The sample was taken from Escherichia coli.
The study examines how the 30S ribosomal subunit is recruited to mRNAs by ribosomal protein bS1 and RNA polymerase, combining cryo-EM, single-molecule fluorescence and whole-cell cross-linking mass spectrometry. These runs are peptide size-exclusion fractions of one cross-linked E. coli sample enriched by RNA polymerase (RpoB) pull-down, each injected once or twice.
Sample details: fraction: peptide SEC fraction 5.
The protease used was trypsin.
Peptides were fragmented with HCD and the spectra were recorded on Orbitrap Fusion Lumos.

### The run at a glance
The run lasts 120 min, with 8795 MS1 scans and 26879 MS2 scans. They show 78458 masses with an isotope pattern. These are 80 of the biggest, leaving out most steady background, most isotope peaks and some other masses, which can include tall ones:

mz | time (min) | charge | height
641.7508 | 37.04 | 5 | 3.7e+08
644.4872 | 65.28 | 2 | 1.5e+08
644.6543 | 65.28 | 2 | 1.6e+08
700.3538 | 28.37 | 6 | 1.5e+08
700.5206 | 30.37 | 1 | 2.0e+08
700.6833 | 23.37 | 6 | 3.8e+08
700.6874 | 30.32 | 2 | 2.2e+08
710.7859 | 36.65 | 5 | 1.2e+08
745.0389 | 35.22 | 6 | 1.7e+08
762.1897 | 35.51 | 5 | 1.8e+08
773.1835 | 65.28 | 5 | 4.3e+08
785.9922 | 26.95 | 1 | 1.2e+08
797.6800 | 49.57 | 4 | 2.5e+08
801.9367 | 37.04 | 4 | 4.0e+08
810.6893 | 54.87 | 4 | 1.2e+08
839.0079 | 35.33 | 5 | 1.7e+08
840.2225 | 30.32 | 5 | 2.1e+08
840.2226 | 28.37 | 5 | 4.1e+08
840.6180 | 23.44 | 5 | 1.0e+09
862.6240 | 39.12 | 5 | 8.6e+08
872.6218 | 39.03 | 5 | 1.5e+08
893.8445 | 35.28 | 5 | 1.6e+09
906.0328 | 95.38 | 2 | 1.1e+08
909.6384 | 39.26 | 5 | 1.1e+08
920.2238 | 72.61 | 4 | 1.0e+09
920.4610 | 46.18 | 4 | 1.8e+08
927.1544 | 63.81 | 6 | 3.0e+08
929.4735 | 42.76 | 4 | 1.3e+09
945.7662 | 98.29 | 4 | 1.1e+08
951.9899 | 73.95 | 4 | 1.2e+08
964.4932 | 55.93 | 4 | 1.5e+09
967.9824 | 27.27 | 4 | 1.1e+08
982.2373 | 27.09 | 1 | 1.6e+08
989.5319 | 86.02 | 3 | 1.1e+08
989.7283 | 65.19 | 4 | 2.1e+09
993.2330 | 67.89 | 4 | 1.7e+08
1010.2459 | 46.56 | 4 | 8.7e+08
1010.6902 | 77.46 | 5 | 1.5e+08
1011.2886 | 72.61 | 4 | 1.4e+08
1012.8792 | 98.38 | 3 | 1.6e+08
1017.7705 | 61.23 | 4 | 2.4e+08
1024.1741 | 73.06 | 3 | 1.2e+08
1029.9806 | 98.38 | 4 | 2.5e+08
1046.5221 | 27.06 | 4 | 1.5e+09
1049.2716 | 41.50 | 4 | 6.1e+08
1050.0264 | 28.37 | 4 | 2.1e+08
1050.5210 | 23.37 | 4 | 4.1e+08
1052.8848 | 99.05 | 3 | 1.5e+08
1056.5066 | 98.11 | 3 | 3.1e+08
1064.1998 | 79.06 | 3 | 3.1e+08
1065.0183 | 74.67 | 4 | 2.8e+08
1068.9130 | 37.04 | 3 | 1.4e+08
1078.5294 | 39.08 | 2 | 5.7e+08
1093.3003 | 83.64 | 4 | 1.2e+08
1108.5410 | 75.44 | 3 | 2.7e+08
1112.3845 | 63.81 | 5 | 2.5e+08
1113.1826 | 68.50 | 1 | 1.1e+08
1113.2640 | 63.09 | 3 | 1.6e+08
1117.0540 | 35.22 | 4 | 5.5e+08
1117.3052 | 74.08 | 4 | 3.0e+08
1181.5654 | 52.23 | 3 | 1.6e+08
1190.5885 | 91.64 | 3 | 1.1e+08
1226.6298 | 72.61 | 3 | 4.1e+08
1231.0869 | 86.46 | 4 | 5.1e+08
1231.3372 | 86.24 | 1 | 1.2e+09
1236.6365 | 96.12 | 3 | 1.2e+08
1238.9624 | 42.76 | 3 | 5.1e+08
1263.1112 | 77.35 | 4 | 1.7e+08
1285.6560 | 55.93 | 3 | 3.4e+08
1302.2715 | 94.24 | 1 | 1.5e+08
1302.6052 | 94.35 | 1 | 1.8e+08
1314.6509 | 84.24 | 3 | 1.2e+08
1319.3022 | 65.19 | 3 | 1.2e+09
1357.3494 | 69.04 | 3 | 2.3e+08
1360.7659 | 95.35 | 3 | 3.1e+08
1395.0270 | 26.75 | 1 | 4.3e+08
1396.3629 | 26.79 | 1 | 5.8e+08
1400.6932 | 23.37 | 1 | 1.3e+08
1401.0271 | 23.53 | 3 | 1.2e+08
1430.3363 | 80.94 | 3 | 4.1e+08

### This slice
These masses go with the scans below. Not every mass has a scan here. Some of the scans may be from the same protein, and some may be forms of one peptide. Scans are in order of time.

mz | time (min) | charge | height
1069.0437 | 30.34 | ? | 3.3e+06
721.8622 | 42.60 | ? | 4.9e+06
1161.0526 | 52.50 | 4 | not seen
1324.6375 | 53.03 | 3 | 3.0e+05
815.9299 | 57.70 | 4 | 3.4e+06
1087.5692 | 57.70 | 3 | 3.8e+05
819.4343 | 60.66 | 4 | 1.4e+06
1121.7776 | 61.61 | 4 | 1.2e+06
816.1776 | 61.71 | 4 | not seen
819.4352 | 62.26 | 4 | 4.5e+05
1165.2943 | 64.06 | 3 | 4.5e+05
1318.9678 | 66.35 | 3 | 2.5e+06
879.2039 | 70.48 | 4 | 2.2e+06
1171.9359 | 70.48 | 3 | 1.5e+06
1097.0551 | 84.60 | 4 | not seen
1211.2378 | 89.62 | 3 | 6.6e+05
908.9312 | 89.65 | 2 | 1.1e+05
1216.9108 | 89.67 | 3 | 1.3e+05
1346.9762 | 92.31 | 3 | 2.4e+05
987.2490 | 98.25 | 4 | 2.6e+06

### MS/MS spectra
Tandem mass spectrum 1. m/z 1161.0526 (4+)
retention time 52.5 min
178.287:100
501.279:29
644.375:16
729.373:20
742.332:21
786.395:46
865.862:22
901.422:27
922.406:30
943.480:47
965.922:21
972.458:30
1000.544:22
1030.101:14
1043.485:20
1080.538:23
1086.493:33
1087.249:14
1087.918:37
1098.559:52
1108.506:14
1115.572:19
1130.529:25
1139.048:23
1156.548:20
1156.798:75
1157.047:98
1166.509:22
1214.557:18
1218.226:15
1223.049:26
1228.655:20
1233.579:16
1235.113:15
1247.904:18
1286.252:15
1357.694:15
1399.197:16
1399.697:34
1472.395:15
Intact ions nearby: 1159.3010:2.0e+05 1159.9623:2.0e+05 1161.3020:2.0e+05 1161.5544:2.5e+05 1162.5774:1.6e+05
Ion assignments: 644.375 y5, 1000.544 y8 +QLD, 1115.572 y9 +D, 1228.655 y10 +L, 1357.694 y11 +E, 1098.559 y18(2+), 1235.113 y20(2+) +C[+57.0215]I, 1399.197 y23(2+) +SQL, 943.480 b9, 1080.538 b10 +H, 742.332 b13(2+) +C[+57.0215]QD, 865.862 b15(2+) +C[+57.0215]S, 922.406 b16(2+) +I, 965.922 b17(2+) +S, 1086.493 b19(2+) +QL, 1166.509 b20(2+) +C[+57.0215], 1223.049 b21(2+) +I, 1156.548 precursor-NH3(4+), 1156.798 precursor-NH3(4+) iso1, 1157.047 precursor-NH3(4+) iso2, 1399.697 y23(2+) iso1
Best match: RIQSGGC[+57.0215]AIHC[+57.0215]QDC[+57.0215]SISQLC[+57.0215]IPFTLNEHELDQLDNIIER at M+1
Assignment confidence: fairly high
Source protein: Fumarate and nitrate reduction regulatory protein (fnr, P0A9E7)

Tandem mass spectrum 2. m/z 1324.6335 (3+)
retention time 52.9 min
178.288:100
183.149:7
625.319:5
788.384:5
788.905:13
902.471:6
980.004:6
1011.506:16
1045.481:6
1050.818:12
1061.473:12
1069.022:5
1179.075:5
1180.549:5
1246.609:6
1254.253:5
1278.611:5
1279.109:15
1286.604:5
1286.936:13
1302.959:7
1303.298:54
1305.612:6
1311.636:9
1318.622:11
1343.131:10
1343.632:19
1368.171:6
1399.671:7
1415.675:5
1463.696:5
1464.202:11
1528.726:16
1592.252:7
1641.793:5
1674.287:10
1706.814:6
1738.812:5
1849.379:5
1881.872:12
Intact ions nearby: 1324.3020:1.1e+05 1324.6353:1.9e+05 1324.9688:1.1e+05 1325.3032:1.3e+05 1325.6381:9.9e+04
Ion assignments: 788.905 y16(2+), 902.471 y18(2+) +NI, 1011.506 y20(2+) +M[+15.9949]A, 1069.022 y21(2+) +D, 1279.109 y25(2+), 1343.632 y26(2+) +E, 1464.202 y28(2+) +QL, 1528.726 y29(2+) +E, 1674.287 y31(2+) +YQ, 1738.812 y32(2+) +E, 1286.936 y36(3+), 625.319 b6, 788.384 b7 +Y, 1045.481 b9 +QE, 1415.675 b12 +QLE, 1311.636 y26-CH4SO(2+), 1706.814 y32-CH4SO(2+), 183.149 a2, 1303.298 precursor-CH4SO(3+), 1318.622 precursor-H2O(3+)
Best match: LPLGDEYQEQLESN[+0.9840]FADM[+15.9949]ANIGGRPGGAITAGC[+57.0215]FLSR
Assignment confidence: low
Next best: LPLGDEYQEQLESNFADM[+15.9949]ANIGGRPGGAITAGC[+57.0215]FLSR at M+1 (very low); LPLGDEYQEQ[+0.9840]LESNFADM[+15.9949]ANIGGRPGGAITAGC[+57.0215]FLSR (very low)
Source protein: Cytosol aminopeptidase (pepA, P68768)

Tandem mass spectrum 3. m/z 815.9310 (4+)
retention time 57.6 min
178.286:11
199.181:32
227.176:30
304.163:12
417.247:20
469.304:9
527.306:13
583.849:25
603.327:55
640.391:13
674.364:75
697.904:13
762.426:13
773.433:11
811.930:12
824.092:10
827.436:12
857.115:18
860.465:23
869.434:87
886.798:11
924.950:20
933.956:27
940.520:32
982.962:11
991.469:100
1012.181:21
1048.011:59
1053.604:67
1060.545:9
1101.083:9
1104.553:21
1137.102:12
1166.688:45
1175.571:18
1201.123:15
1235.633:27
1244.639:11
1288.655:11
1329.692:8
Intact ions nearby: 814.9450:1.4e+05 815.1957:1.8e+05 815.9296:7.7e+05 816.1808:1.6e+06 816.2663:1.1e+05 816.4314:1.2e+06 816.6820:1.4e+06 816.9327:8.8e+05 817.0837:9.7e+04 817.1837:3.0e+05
Ion assignments: 304.163 y2 +ER, 417.247 y3 +L, 603.327 y4 +W, 674.364 y5 +A, 773.433 y6 +V, 860.465 y7 +S, 1060.545 y9 +AE, 1175.571 y10 +D, 1288.655 y11 +L, 869.434 y15(2+), 933.956 y16(2+) +E, 991.469 y17(2+) +D, 1048.011 y18(2+) +L, 1104.553 y19(2+) +L, 1012.181 y26(3+), 227.176 b2 +LL, 469.304 b4 +LE, 940.520 b8, 1053.604 b9 +L, 527.306 b9(2+), 1166.688 b10 +L, 583.849 b10(2+), 640.391 b11(2+) +L, 697.904 b12(2+) +D, 762.426 b13(2+) +E, 1101.083 b19(2+), 1201.123 b21(2+) +AE, 1244.639 b22(2+) +S, 1329.692 b24(2+) +VA, 886.798 b24(3+), 924.950 y16-H2O(2+), 982.962 y17-NH3(2+), 1235.633 b22-H2O(2+), 199.181 a2
Best match: LLLEKPDMLLLDEPTNHLDAESVAWLER
Assignment confidence: high
Source protein: Energy-dependent translational throttle protein EttA (ettA, P0A9W4)

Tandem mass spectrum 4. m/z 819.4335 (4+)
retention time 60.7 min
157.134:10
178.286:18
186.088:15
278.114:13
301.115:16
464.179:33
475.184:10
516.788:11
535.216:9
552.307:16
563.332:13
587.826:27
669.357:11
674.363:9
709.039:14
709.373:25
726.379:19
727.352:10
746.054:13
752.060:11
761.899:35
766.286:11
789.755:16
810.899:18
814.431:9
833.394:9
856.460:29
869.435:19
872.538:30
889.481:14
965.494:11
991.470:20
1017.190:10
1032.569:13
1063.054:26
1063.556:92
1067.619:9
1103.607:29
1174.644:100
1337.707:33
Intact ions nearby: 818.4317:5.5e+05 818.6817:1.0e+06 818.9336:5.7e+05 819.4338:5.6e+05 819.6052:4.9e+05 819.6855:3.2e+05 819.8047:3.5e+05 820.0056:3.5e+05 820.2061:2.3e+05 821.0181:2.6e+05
Ion assignments: 674.363 y5, 869.435 y15(2+), 991.470 y17(2+) +DE, 1067.619 b9
Best match: LLLE[+14.0157]KPDMLLLDEPTNHLDAESVAWLER
Assignment confidence: very low
Next best: LLLEKPD[+14.0157]MLLLDEPTNHLDAESVAWLER (very low)
Too few site-determining ions to place the modification firmly.
Source protein: Energy-dependent translational throttle protein EttA (ettA, P0A9W4), if the peptide is right

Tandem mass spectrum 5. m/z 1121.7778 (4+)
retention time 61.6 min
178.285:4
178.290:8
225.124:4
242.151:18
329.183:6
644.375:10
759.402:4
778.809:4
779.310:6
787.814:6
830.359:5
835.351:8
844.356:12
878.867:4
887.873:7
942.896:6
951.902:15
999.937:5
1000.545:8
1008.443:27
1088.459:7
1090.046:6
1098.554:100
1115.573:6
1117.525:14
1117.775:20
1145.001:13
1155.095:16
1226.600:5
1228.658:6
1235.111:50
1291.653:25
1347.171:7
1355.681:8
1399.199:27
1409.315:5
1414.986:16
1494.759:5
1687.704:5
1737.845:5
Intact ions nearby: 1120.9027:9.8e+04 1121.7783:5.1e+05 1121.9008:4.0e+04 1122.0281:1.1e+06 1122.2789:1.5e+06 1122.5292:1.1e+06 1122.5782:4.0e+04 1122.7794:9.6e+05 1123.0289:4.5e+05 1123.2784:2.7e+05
Ion assignments: 644.375 y5, 759.402 y6 +D, 1000.545 y8 +QL, 1115.573 y9 +D, 1228.658 y10 +L, 1494.759 y12 +HE, 1737.845 y14 +NE, 1098.554 y18(2+), 1155.095 y19(2+) +I, 1235.111 y20(2+) +C[+57.0215], 1291.653 y21(2+) +L, 1355.681 y22(2+) +Q, 1399.199 y23(2+) +S, 1414.986 y36(3+), 242.151 b2 +IQ, 329.183 b3 +S, 787.814 b14(2+), 1687.704 b15 +I, 844.356 b15(2+), 887.873 b16(2+) +S, 951.902 b17(2+) +Q, 1008.443 b18(2+) +L, 1088.459 b19(2+) +C[+57.0215], 1145.001 b20(2+) +I, 1090.046 y18-NH3(2+), 1226.600 y20-NH3(2+), 1347.171 y22-NH3(2+), 225.124 b2-NH3, 778.809 b14-H2O(2+), 835.351 b15-H2O(2+), 878.867 b16-H2O(2+), 942.896 b17-H2O(2+), 999.937 b18-NH3(2+), 1117.525 precursor-NH3(4+), 779.310 b14-H2O(2+) iso1, 1117.775 precursor-NH3(4+) iso1
Best match: IQSGGC[+57.0215]AIHC[+57.0215]QDC[+57.0215]SISQLC[+57.0215]IPFTLNEHELDQLDNIIER
Assignment confidence: fairly high
Source protein: Fumarate and nitrate reduction regulatory protein (fnr, P0A9E7)

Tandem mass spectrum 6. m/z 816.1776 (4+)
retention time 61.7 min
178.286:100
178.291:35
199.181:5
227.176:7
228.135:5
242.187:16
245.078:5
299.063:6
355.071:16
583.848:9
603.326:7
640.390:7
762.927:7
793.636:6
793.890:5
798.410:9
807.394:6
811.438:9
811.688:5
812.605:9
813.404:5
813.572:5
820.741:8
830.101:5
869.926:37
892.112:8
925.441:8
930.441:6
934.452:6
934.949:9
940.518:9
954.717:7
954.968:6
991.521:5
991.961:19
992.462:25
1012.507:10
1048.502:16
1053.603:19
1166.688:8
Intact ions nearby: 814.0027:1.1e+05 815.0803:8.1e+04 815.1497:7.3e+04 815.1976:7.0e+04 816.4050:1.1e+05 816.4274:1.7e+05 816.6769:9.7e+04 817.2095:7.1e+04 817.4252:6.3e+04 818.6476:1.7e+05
Relative to scan 3, this peptide measures about 0.99 Da heavier. The peaks in common include that scan's b2, b8, b9, b10, b10(2+), b11(2+) and y4. Shifted by that mass, divided by the ion's charge: that scan's y15(2+) to 869.926, y16(2+) to 934.452, y17(2+) to 991.961, y18(2+) to 1048.502, y26(3+) to 1012.507.
Ion assignments: 603.326 y4, 869.926 y15(2+), 934.452 y16(2+) +E, 991.961 y17(2+) +D, 1048.502 y18(2+) +L, 1012.507 y26(3+), 227.176 b2 +LL, 940.518 b8, 1053.603 b9 +L, 1166.688 b10 +L, 583.848 b10(2+), 640.390 b11(2+) +L, 925.441 y16-H2O(2+), 199.181 a2, 934.949 y16(2+) iso1, 992.462 y17(2+) iso1
Best match: LLLEKPDMLLLDEPTN[+0.9840]HLDAESVAWLER
Assignment confidence: medium
Source protein: Energy-dependent translational throttle protein EttA (ettA, P0A9W4), if the peptide is right

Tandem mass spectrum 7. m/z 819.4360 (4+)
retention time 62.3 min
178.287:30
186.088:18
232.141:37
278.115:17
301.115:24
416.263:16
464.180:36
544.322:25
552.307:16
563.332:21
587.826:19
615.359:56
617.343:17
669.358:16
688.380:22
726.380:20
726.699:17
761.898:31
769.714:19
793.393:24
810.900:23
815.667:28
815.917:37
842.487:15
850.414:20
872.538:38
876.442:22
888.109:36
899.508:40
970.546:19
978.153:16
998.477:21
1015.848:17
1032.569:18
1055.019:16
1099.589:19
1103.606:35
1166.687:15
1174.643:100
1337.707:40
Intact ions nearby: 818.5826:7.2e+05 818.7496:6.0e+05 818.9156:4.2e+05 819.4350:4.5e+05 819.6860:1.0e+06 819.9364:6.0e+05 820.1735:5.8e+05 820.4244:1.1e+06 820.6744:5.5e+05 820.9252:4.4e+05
Ion assignments: 617.343 y4, 688.380 y5 +A, 876.442 y15(2+), 998.477 y17(2+) +DE, 1055.019 y18(2+) +L, 1166.687 b10
Best match: LLLEKPDMLLLDEPTNHLDAESVAWLE[+14.0157]R
Assignment confidence: very low
Source protein: Energy-dependent translational throttle protein EttA (ettA, P0A9W4), if the peptide is right

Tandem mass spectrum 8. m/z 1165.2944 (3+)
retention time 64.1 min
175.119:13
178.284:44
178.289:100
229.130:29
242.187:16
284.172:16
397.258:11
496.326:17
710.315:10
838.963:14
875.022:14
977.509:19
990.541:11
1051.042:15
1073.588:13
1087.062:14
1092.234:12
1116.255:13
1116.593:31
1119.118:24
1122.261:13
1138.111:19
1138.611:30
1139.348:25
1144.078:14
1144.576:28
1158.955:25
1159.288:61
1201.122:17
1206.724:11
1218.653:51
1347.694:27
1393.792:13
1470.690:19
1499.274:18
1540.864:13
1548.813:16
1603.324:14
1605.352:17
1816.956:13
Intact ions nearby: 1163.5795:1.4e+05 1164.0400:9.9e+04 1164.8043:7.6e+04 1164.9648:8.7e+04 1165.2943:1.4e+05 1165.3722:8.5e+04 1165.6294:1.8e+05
Ion assignments: 284.172 y2 +HK, 397.258 y3 +L, 496.326 y4 +V, 1206.724 y10, 838.963 y14(2+), 1073.588 y19(2+), 1138.111 y20(2+) +E, 990.541 b9, 1218.653 b11 +LD, 1347.694 b12 +E, 1816.956 b17, 977.509 b18(2+) +H, 1051.042 b19(2+) +F, 1144.078 b21(2+) +AD, 1499.274 b27(2+), 1548.813 b28(2+) +V, 1605.352 b29(2+) +L, 1158.955 precursor-H2O(3+), 1159.288 precursor-NH3(3+), 1138.611 y20(2+) iso1, 1144.576 b21(2+) iso1
Best match: RGTGQTLYILDEPTTGLHFADIQQLLDVLHK at M+1
Assignment confidence: fairly high
Source protein: UvrABC system protein A (uvrA, Q8X5U9)

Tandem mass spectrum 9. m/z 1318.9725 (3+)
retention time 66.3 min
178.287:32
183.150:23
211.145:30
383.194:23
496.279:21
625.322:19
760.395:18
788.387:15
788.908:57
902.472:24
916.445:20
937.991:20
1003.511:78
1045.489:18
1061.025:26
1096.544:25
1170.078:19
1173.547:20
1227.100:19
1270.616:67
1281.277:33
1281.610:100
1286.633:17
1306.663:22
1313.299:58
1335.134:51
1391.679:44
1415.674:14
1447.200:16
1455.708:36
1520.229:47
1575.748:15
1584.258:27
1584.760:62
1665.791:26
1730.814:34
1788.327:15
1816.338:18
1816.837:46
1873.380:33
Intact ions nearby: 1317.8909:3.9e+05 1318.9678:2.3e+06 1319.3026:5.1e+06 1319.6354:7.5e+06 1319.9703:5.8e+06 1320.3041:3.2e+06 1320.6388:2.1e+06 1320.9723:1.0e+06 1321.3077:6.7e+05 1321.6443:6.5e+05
Ion assignments: 1306.663 y13, 760.395 y15(2+) +GR, 788.908 y16(2+) +G, 902.472 y18(2+) +NI, 937.991 y19(2+) +A, 1003.511 y20(2+) +M, 1061.025 y21(2+) +D, 1096.544 y22(2+) +A, 1170.078 y23(2+) +F, 1227.100 y24(2+) +N, 1270.616 y25(2+) +S, 1335.134 y26(2+) +E, 1391.679 y27(2+) +L, 1455.708 y28(2+) +Q, 1520.229 y29(2+) +E, 1584.258 y30(2+) +Q, 1665.791 y31(2+) +Y, 1816.338 y34(2+) +GDE, 1281.277 y36(3+) +PL, 211.145 b2 +LP, 496.279 b5 +LGD, 625.322 b6 +E, 788.387 b7 +Y, 916.445 b8 +Q, 1045.489 b9 +E, 1173.547 b10 +Q, 1286.633 b11 +L, 1415.674 b12 +E, 1447.200 y28-NH3(2+), 1575.748 y30-NH3(2+), 1816.837 b16-H2O, 183.150 a2, 1313.299 precursor-NH3(3+), 383.194 int PLGD, 1281.610 y36(3+) iso1, 1584.760 y30(2+) iso1
Best match: LPLGDEYQEQLESNFADMANIGGRPGGAITAGC[+57.0215]FLSR
Assignment confidence: fairly high
Next best: PLLGDEYQEQLESNFADMANIGGRPGGAITAGC[+57.0215]FLSR (very low)
The peaks leave doubt about the order of one residue pair.
Source protein: Cytosol aminopeptidase (pepA, P68768)

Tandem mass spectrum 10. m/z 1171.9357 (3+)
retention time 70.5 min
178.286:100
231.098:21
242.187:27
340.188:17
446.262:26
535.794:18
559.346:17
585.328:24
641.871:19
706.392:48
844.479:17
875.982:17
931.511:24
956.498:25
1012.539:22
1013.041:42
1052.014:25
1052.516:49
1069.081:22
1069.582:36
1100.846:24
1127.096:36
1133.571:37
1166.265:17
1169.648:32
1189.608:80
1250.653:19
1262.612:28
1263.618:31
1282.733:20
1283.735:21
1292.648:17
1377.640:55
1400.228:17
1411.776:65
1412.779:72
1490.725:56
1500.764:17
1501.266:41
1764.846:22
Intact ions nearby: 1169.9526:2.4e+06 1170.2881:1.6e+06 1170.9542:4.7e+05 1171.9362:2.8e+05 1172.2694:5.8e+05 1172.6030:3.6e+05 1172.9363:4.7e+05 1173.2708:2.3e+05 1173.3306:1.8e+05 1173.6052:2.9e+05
Ion assignments: 446.262 y4, 559.346 y5 +I, 844.479 y8 +GLD, 931.511 y9 +S, 1133.571 y11 +SD, 1262.612 y12 +E, 1377.640 y13 +D, 1490.725 y14 +L, 1052.014 y19(2+), 1500.764 y27(2+), 535.794 b9(2+), 1169.648 b10 +V, 585.328 b10(2+), 1282.733 b11 +L, 641.871 b11(2+), 1411.776 b12 +E, 706.392 b12(2+), 875.982 b15(2+) +PEL, 1012.539 b17(2+) +C[+57.0215]I, 1069.081 b18(2+) +L, 242.187 y2-H2O, 1166.265 precursor-NH3(3+), 340.188 int LEP, 1013.041 b17(2+) iso1, 1052.516 y19(2+) iso1, 1069.582 b18(2+) iso1, 1263.618 y12 iso1, 1283.735 b11 iso1, 1412.779 b12 iso1, 1501.266 y27(2+) iso1
Best match: KRNDILQMAVLEPELC[+57.0215]ILDESDSGLDIDALK
Assignment confidence: fairly high
Source protein: Probable ATP-dependent transporter SufC (sufC, P77499)

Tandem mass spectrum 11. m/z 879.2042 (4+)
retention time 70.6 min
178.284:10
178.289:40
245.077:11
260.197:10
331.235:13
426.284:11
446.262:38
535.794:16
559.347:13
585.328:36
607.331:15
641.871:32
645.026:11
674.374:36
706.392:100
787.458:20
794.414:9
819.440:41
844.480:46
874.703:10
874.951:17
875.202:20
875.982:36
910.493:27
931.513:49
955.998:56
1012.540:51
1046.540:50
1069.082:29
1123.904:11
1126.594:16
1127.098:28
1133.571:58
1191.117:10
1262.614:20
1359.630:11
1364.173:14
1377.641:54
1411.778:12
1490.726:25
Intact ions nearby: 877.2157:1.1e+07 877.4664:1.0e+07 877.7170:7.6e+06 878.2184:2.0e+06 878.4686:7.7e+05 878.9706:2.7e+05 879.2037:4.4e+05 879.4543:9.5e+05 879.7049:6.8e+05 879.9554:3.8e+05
Same neutral mass as scan 10, at another charge and at about the same time. Shared peaks include scan 10's y4, y5, y8, y9, y11, y12, y13 and y14.
Ion assignments: 260.197 y2 +LK, 331.235 y3 +A, 446.262 y4 +D, 559.347 y5 +I, 674.374 y6 +D, 787.458 y7 +L, 844.480 y8 +G, 931.513 y9 +S, 1046.540 y10 +D, 1133.571 y11 +S, 1262.614 y12 +E, 1377.641 y13 +D, 1490.726 y14 +L, 535.794 b9(2+), 585.328 b10(2+) +V, 641.871 b11(2+) +L, 1411.778 b12 +E, 706.392 b12(2+), 819.440 b14(2+) +PE, 875.982 b15(2+) +L, 955.998 b16(2+) +C[+57.0215], 1012.540 b17(2+) +I, 1069.082 b18(2+) +L, 1126.594 b19(2+) +D, 1191.117 b20(2+) +E, 794.414 b20(3+), 1364.173 b24(2+), 1359.630 y13-H2O, 874.703 precursor-H2O(4+), 874.951 precursor-NH3(4+), 245.077 int DE, 875.202 precursor-NH3(4+) iso1, 1127.098 b19(2+) iso1
Best match: KRNDILQMAVLEPELC[+57.0215]ILDESDSGLDIDALK
Assignment confidence: high
Source protein: Probable ATP-dependent transporter SufC (sufC, P77499)

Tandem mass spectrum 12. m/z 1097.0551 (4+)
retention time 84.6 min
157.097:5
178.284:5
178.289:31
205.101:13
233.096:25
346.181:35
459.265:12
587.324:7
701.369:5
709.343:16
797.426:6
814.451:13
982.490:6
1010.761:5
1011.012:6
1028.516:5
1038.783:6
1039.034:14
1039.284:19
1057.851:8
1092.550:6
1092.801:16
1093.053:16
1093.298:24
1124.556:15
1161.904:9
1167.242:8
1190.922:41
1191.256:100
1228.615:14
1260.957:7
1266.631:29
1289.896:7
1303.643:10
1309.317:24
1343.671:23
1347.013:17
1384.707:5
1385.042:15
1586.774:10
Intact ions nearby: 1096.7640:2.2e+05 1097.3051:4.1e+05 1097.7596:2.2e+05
Ion assignments: 1228.615 y22(2+)
Best match: NVITRVIGEQQMKELGMHSYLAVGQGSQNESLM[+15.9949]SVIEYK at M+2
Assignment confidence: very low
Next best: NVITRVIGEQQM[+15.9949]KELGMHSYLAVGQGSQNESLMSVIEYK at M+2 (very low); NVITRVIGEQQMKELGM[+15.9949]HSYLAVGQGSQNESLMSVIEYK at M+2 (very low)
Too few site-determining ions to place the modification firmly.
Source protein: Cytosol aminopeptidase (pepA, P68768), if the peptide is right

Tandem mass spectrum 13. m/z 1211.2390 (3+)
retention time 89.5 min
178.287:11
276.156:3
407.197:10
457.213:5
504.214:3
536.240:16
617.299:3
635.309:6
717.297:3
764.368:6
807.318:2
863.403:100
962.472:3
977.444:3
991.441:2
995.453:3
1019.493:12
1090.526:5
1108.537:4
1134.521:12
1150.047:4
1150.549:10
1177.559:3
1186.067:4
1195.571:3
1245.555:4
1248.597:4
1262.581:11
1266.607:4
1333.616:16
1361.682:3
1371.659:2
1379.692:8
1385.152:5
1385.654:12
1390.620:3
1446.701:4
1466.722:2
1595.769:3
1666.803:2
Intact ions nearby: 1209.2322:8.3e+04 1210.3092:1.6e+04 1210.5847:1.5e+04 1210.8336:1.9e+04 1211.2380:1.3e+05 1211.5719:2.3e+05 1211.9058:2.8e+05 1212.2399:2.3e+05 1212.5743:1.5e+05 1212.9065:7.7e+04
Ion assignments: 276.156 y2 +EK, 407.197 y3 +M, 536.240 y4 +E, 635.309 y5 +V, 863.403 y7 +PM, 962.472 y8 +V, 1019.493 y9 +G, 1134.521 y10 +D, 1262.581 y11 +Q, 1333.616 y12 +A, 1446.701 y13 +L, 504.214 b4, 617.299 b5 +L, 764.368 b6 +F, 995.453 b9 +SGS, 1108.537 b10 +L, 1195.571 b11 +S, 1266.607 b12 +A, 1379.692 b13 +L, 1466.722 b14 +S, 1595.769 b15 +E, 1666.803 b16 +A, 1245.555 y11-NH3, 977.444 b9-H2O, 1090.526 b10-H2O, 1177.559 b11-H2O, 1248.597 b12-H2O, 1361.682 b13-H2O, 457.213 int PMVE, 717.297 int PMVEME
Best match: ITEC[+57.0215]LFSGSLSALSEADFEQLAQDGVPMVEMEK
Assignment confidence: high
Source protein: Tyrosine--tRNA ligase (tyrS, P0AGK0)

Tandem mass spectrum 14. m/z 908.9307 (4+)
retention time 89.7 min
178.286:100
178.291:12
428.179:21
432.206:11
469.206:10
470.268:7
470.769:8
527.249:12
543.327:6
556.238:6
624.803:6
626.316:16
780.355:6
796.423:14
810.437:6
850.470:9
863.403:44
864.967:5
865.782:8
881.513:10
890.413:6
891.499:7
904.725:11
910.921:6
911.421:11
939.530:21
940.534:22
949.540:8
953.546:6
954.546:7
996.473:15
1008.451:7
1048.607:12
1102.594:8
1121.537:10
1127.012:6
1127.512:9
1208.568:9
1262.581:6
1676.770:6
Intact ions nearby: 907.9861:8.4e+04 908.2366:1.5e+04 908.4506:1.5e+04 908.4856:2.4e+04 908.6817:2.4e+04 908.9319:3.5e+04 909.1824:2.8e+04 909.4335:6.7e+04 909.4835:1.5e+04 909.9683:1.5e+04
Ion assignments: 863.403 y7, 432.206 y7(2+), 1262.581 y11, 1127.012 y20(2+), 890.413 b8-H2O, 1127.512 y20(2+) iso1
Best match: ITEC[+57.0215]LFSGSLSALSEADFEQLAQDGVPMVEMEK at M+1
Assignment confidence: low
Source protein: Tyrosine--tRNA ligase (tyrS, P0AGK0), if the peptide is right

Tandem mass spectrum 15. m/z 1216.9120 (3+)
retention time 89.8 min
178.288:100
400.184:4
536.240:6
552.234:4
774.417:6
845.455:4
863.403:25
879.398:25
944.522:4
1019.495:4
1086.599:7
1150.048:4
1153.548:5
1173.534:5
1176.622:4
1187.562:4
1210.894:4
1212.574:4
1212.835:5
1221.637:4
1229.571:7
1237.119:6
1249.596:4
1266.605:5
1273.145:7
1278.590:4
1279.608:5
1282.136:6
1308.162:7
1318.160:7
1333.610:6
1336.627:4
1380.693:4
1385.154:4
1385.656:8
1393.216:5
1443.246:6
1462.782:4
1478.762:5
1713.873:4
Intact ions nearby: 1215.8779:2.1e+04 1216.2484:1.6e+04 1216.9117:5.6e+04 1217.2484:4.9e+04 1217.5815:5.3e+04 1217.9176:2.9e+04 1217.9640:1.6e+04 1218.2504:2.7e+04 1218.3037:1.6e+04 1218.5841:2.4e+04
Ion assignments: 552.234 y4, 879.398 y7 +PMV, 1278.590 y11, 1266.605 b12, 1210.894 precursor-NH3(3+)
Best match: ITEC[+57.0215]LFSGSLSALSEADFEQLAQDGVPMVEM[+15.9949]EK at M+1
Assignment confidence: very low
Next best: ITEC[+57.0215]LFSGSLSALSEADFEQLAQDGVPM[+15.9949]VEMEK at M+1 (very low)
Too few site-determining ions to place the modification firmly.
Source protein: Tyrosine--tRNA ligase (tyrS, P0AGK0), if the peptide is right

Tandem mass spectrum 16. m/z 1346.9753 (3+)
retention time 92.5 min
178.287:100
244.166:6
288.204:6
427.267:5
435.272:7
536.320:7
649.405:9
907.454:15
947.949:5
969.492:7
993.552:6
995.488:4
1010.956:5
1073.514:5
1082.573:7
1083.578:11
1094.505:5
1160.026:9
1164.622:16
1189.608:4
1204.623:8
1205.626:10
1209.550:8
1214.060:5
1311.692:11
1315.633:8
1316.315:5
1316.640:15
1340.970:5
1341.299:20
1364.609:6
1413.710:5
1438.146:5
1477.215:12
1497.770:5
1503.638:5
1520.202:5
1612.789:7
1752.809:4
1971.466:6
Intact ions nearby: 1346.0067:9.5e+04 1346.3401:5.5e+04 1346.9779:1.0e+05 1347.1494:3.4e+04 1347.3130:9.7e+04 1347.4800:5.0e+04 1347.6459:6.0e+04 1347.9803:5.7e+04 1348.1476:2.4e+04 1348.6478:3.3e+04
Ion assignments: 288.204 y2 +LR, 435.272 y3 +F, 536.320 y4 +T, 649.405 y5 +L, 993.552 y8 +MNV, 1164.622 y10 +GN, 1311.692 y11 +F, 1497.770 y12 +W, 1612.789 y13 +D, 1073.514 y18(2+), 427.267 b4, 1340.970 precursor-NH3(3+), 1341.299 precursor-NH3(3+) iso1
Best match: KQVAPFLDFDC[+57.0215]GENSAIAANNYDWFGNMNVLTFLR at M+1
Assignment confidence: low
Next best: KQVAPFLDFDC[+57.0215]GEN[+0.9840]SAIAANNYDWFGNMNVLTFLR (very low); KQVAPFLDFDC[+57.0215]GENSAIAAN[+0.9840]NYDWFGNMNVLTFLR (very low); KQVAPFLDFDC[+57.0215]GENSAIAANN[+0.9840]YDWFGNMNVLTFLR (very low)
Source protein: Tyrosine--tRNA ligase (tyrS, P0AGK0)

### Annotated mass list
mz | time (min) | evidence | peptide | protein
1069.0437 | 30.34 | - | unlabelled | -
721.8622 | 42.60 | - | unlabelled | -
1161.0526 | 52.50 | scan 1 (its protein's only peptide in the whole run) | RIQSGGC[+57.0215]AIHC[+57.0215]QDC[+57.0215]SISQLC[+57.0215]IPFTLNEHELDQLDNIIER at M+1 | fnr (rests on one peptide)
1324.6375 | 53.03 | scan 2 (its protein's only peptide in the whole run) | LPLGDEYQEQLESN[+0.9840]FADM[+15.9949]ANIGGRPGGAITAGC[+57.0215]FLSR (modification uncertain) | pepA (rests on one peptide)
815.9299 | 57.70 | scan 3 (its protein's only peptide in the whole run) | LLLEKPDMLLLDEPTNHLDAESVAWLER | ettA (rests on one peptide)
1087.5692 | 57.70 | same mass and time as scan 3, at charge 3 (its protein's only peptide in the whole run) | LLLEKPDMLLLDEPTNHLDAESVAWLER | ettA (rests on one peptide)
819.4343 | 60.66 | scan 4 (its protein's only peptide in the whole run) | LLLE[+14.0157]KPDMLLLDEPTNHLDAESVAWLER (only a guess) | ettA, if the peptide is right (rests on one peptide)
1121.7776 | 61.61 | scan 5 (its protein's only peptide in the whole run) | IQSGGC[+57.0215]AIHC[+57.0215]QDC[+57.0215]SISQLC[+57.0215]IPFTLNEHELDQLDNIIER | fnr (rests on one peptide)
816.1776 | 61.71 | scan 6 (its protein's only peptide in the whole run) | LLLEKPDMLLLDEPTN[+0.9840]HLDAESVAWLER (uncertain) | ettA, if the peptide is right (rests on one peptide)
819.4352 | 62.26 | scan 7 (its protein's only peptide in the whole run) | LLLEKPDMLLLDEPTNHLDAESVAWLE[+14.0157]R (only a guess) | ettA, if the peptide is right (rests on one peptide)
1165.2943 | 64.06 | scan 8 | RGTGQTLYILDEPTTGLHFADIQQLLDVLHK at M+1 | uvrA
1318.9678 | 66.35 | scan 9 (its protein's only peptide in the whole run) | LPLGDEYQEQLESNFADMANIGGRPGGAITAGC[+57.0215]FLSR | pepA (rests on one peptide)
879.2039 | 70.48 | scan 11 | KRNDILQMAVLEPELC[+57.0215]ILDESDSGLDIDALK | sufC
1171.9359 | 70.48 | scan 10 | KRNDILQMAVLEPELC[+57.0215]ILDESDSGLDIDALK | sufC
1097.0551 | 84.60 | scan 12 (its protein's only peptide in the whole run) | NVITRVIGEQQMKELGMHSYLAVGQGSQNESLM[+15.9949]SVIEYK at M+2 (only a guess) | pepA, if the peptide is right (rests on one peptide)
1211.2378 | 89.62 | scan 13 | ITEC[+57.0215]LFSGSLSALSEADFEQLAQDGVPMVEMEK | tyrS
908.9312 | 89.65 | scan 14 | ITEC[+57.0215]LFSGSLSALSEADFEQLAQDGVPMVEMEK at M+1 (uncertain) | tyrS, if the peptide is right
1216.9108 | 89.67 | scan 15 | ITEC[+57.0215]LFSGSLSALSEADFEQLAQDGVPMVEM[+15.9949]EK at M+1 (only a guess) | tyrS, if the peptide is right
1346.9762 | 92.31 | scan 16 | KQVAPFLDFDC[+57.0215]GENSAIAANNYDWFGNMNVLTFLR at M+1 (modification uncertain) | tyrS
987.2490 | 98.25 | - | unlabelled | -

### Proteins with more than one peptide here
- Scans 1 and 5: 2 peptides of Fumarate and nitrate reduction regulatory protein (fnr, P0A9E7). These scans cover residues 10-48 of its 250 residues.
- Scans 13 and 16: 2 peptides of Tyrosine--tRNA ligase (tyrS, P0AGK0). These scans cover residues 106-140 and 323-355 of its 424 residues. Scans 14 and 15 may belong here too.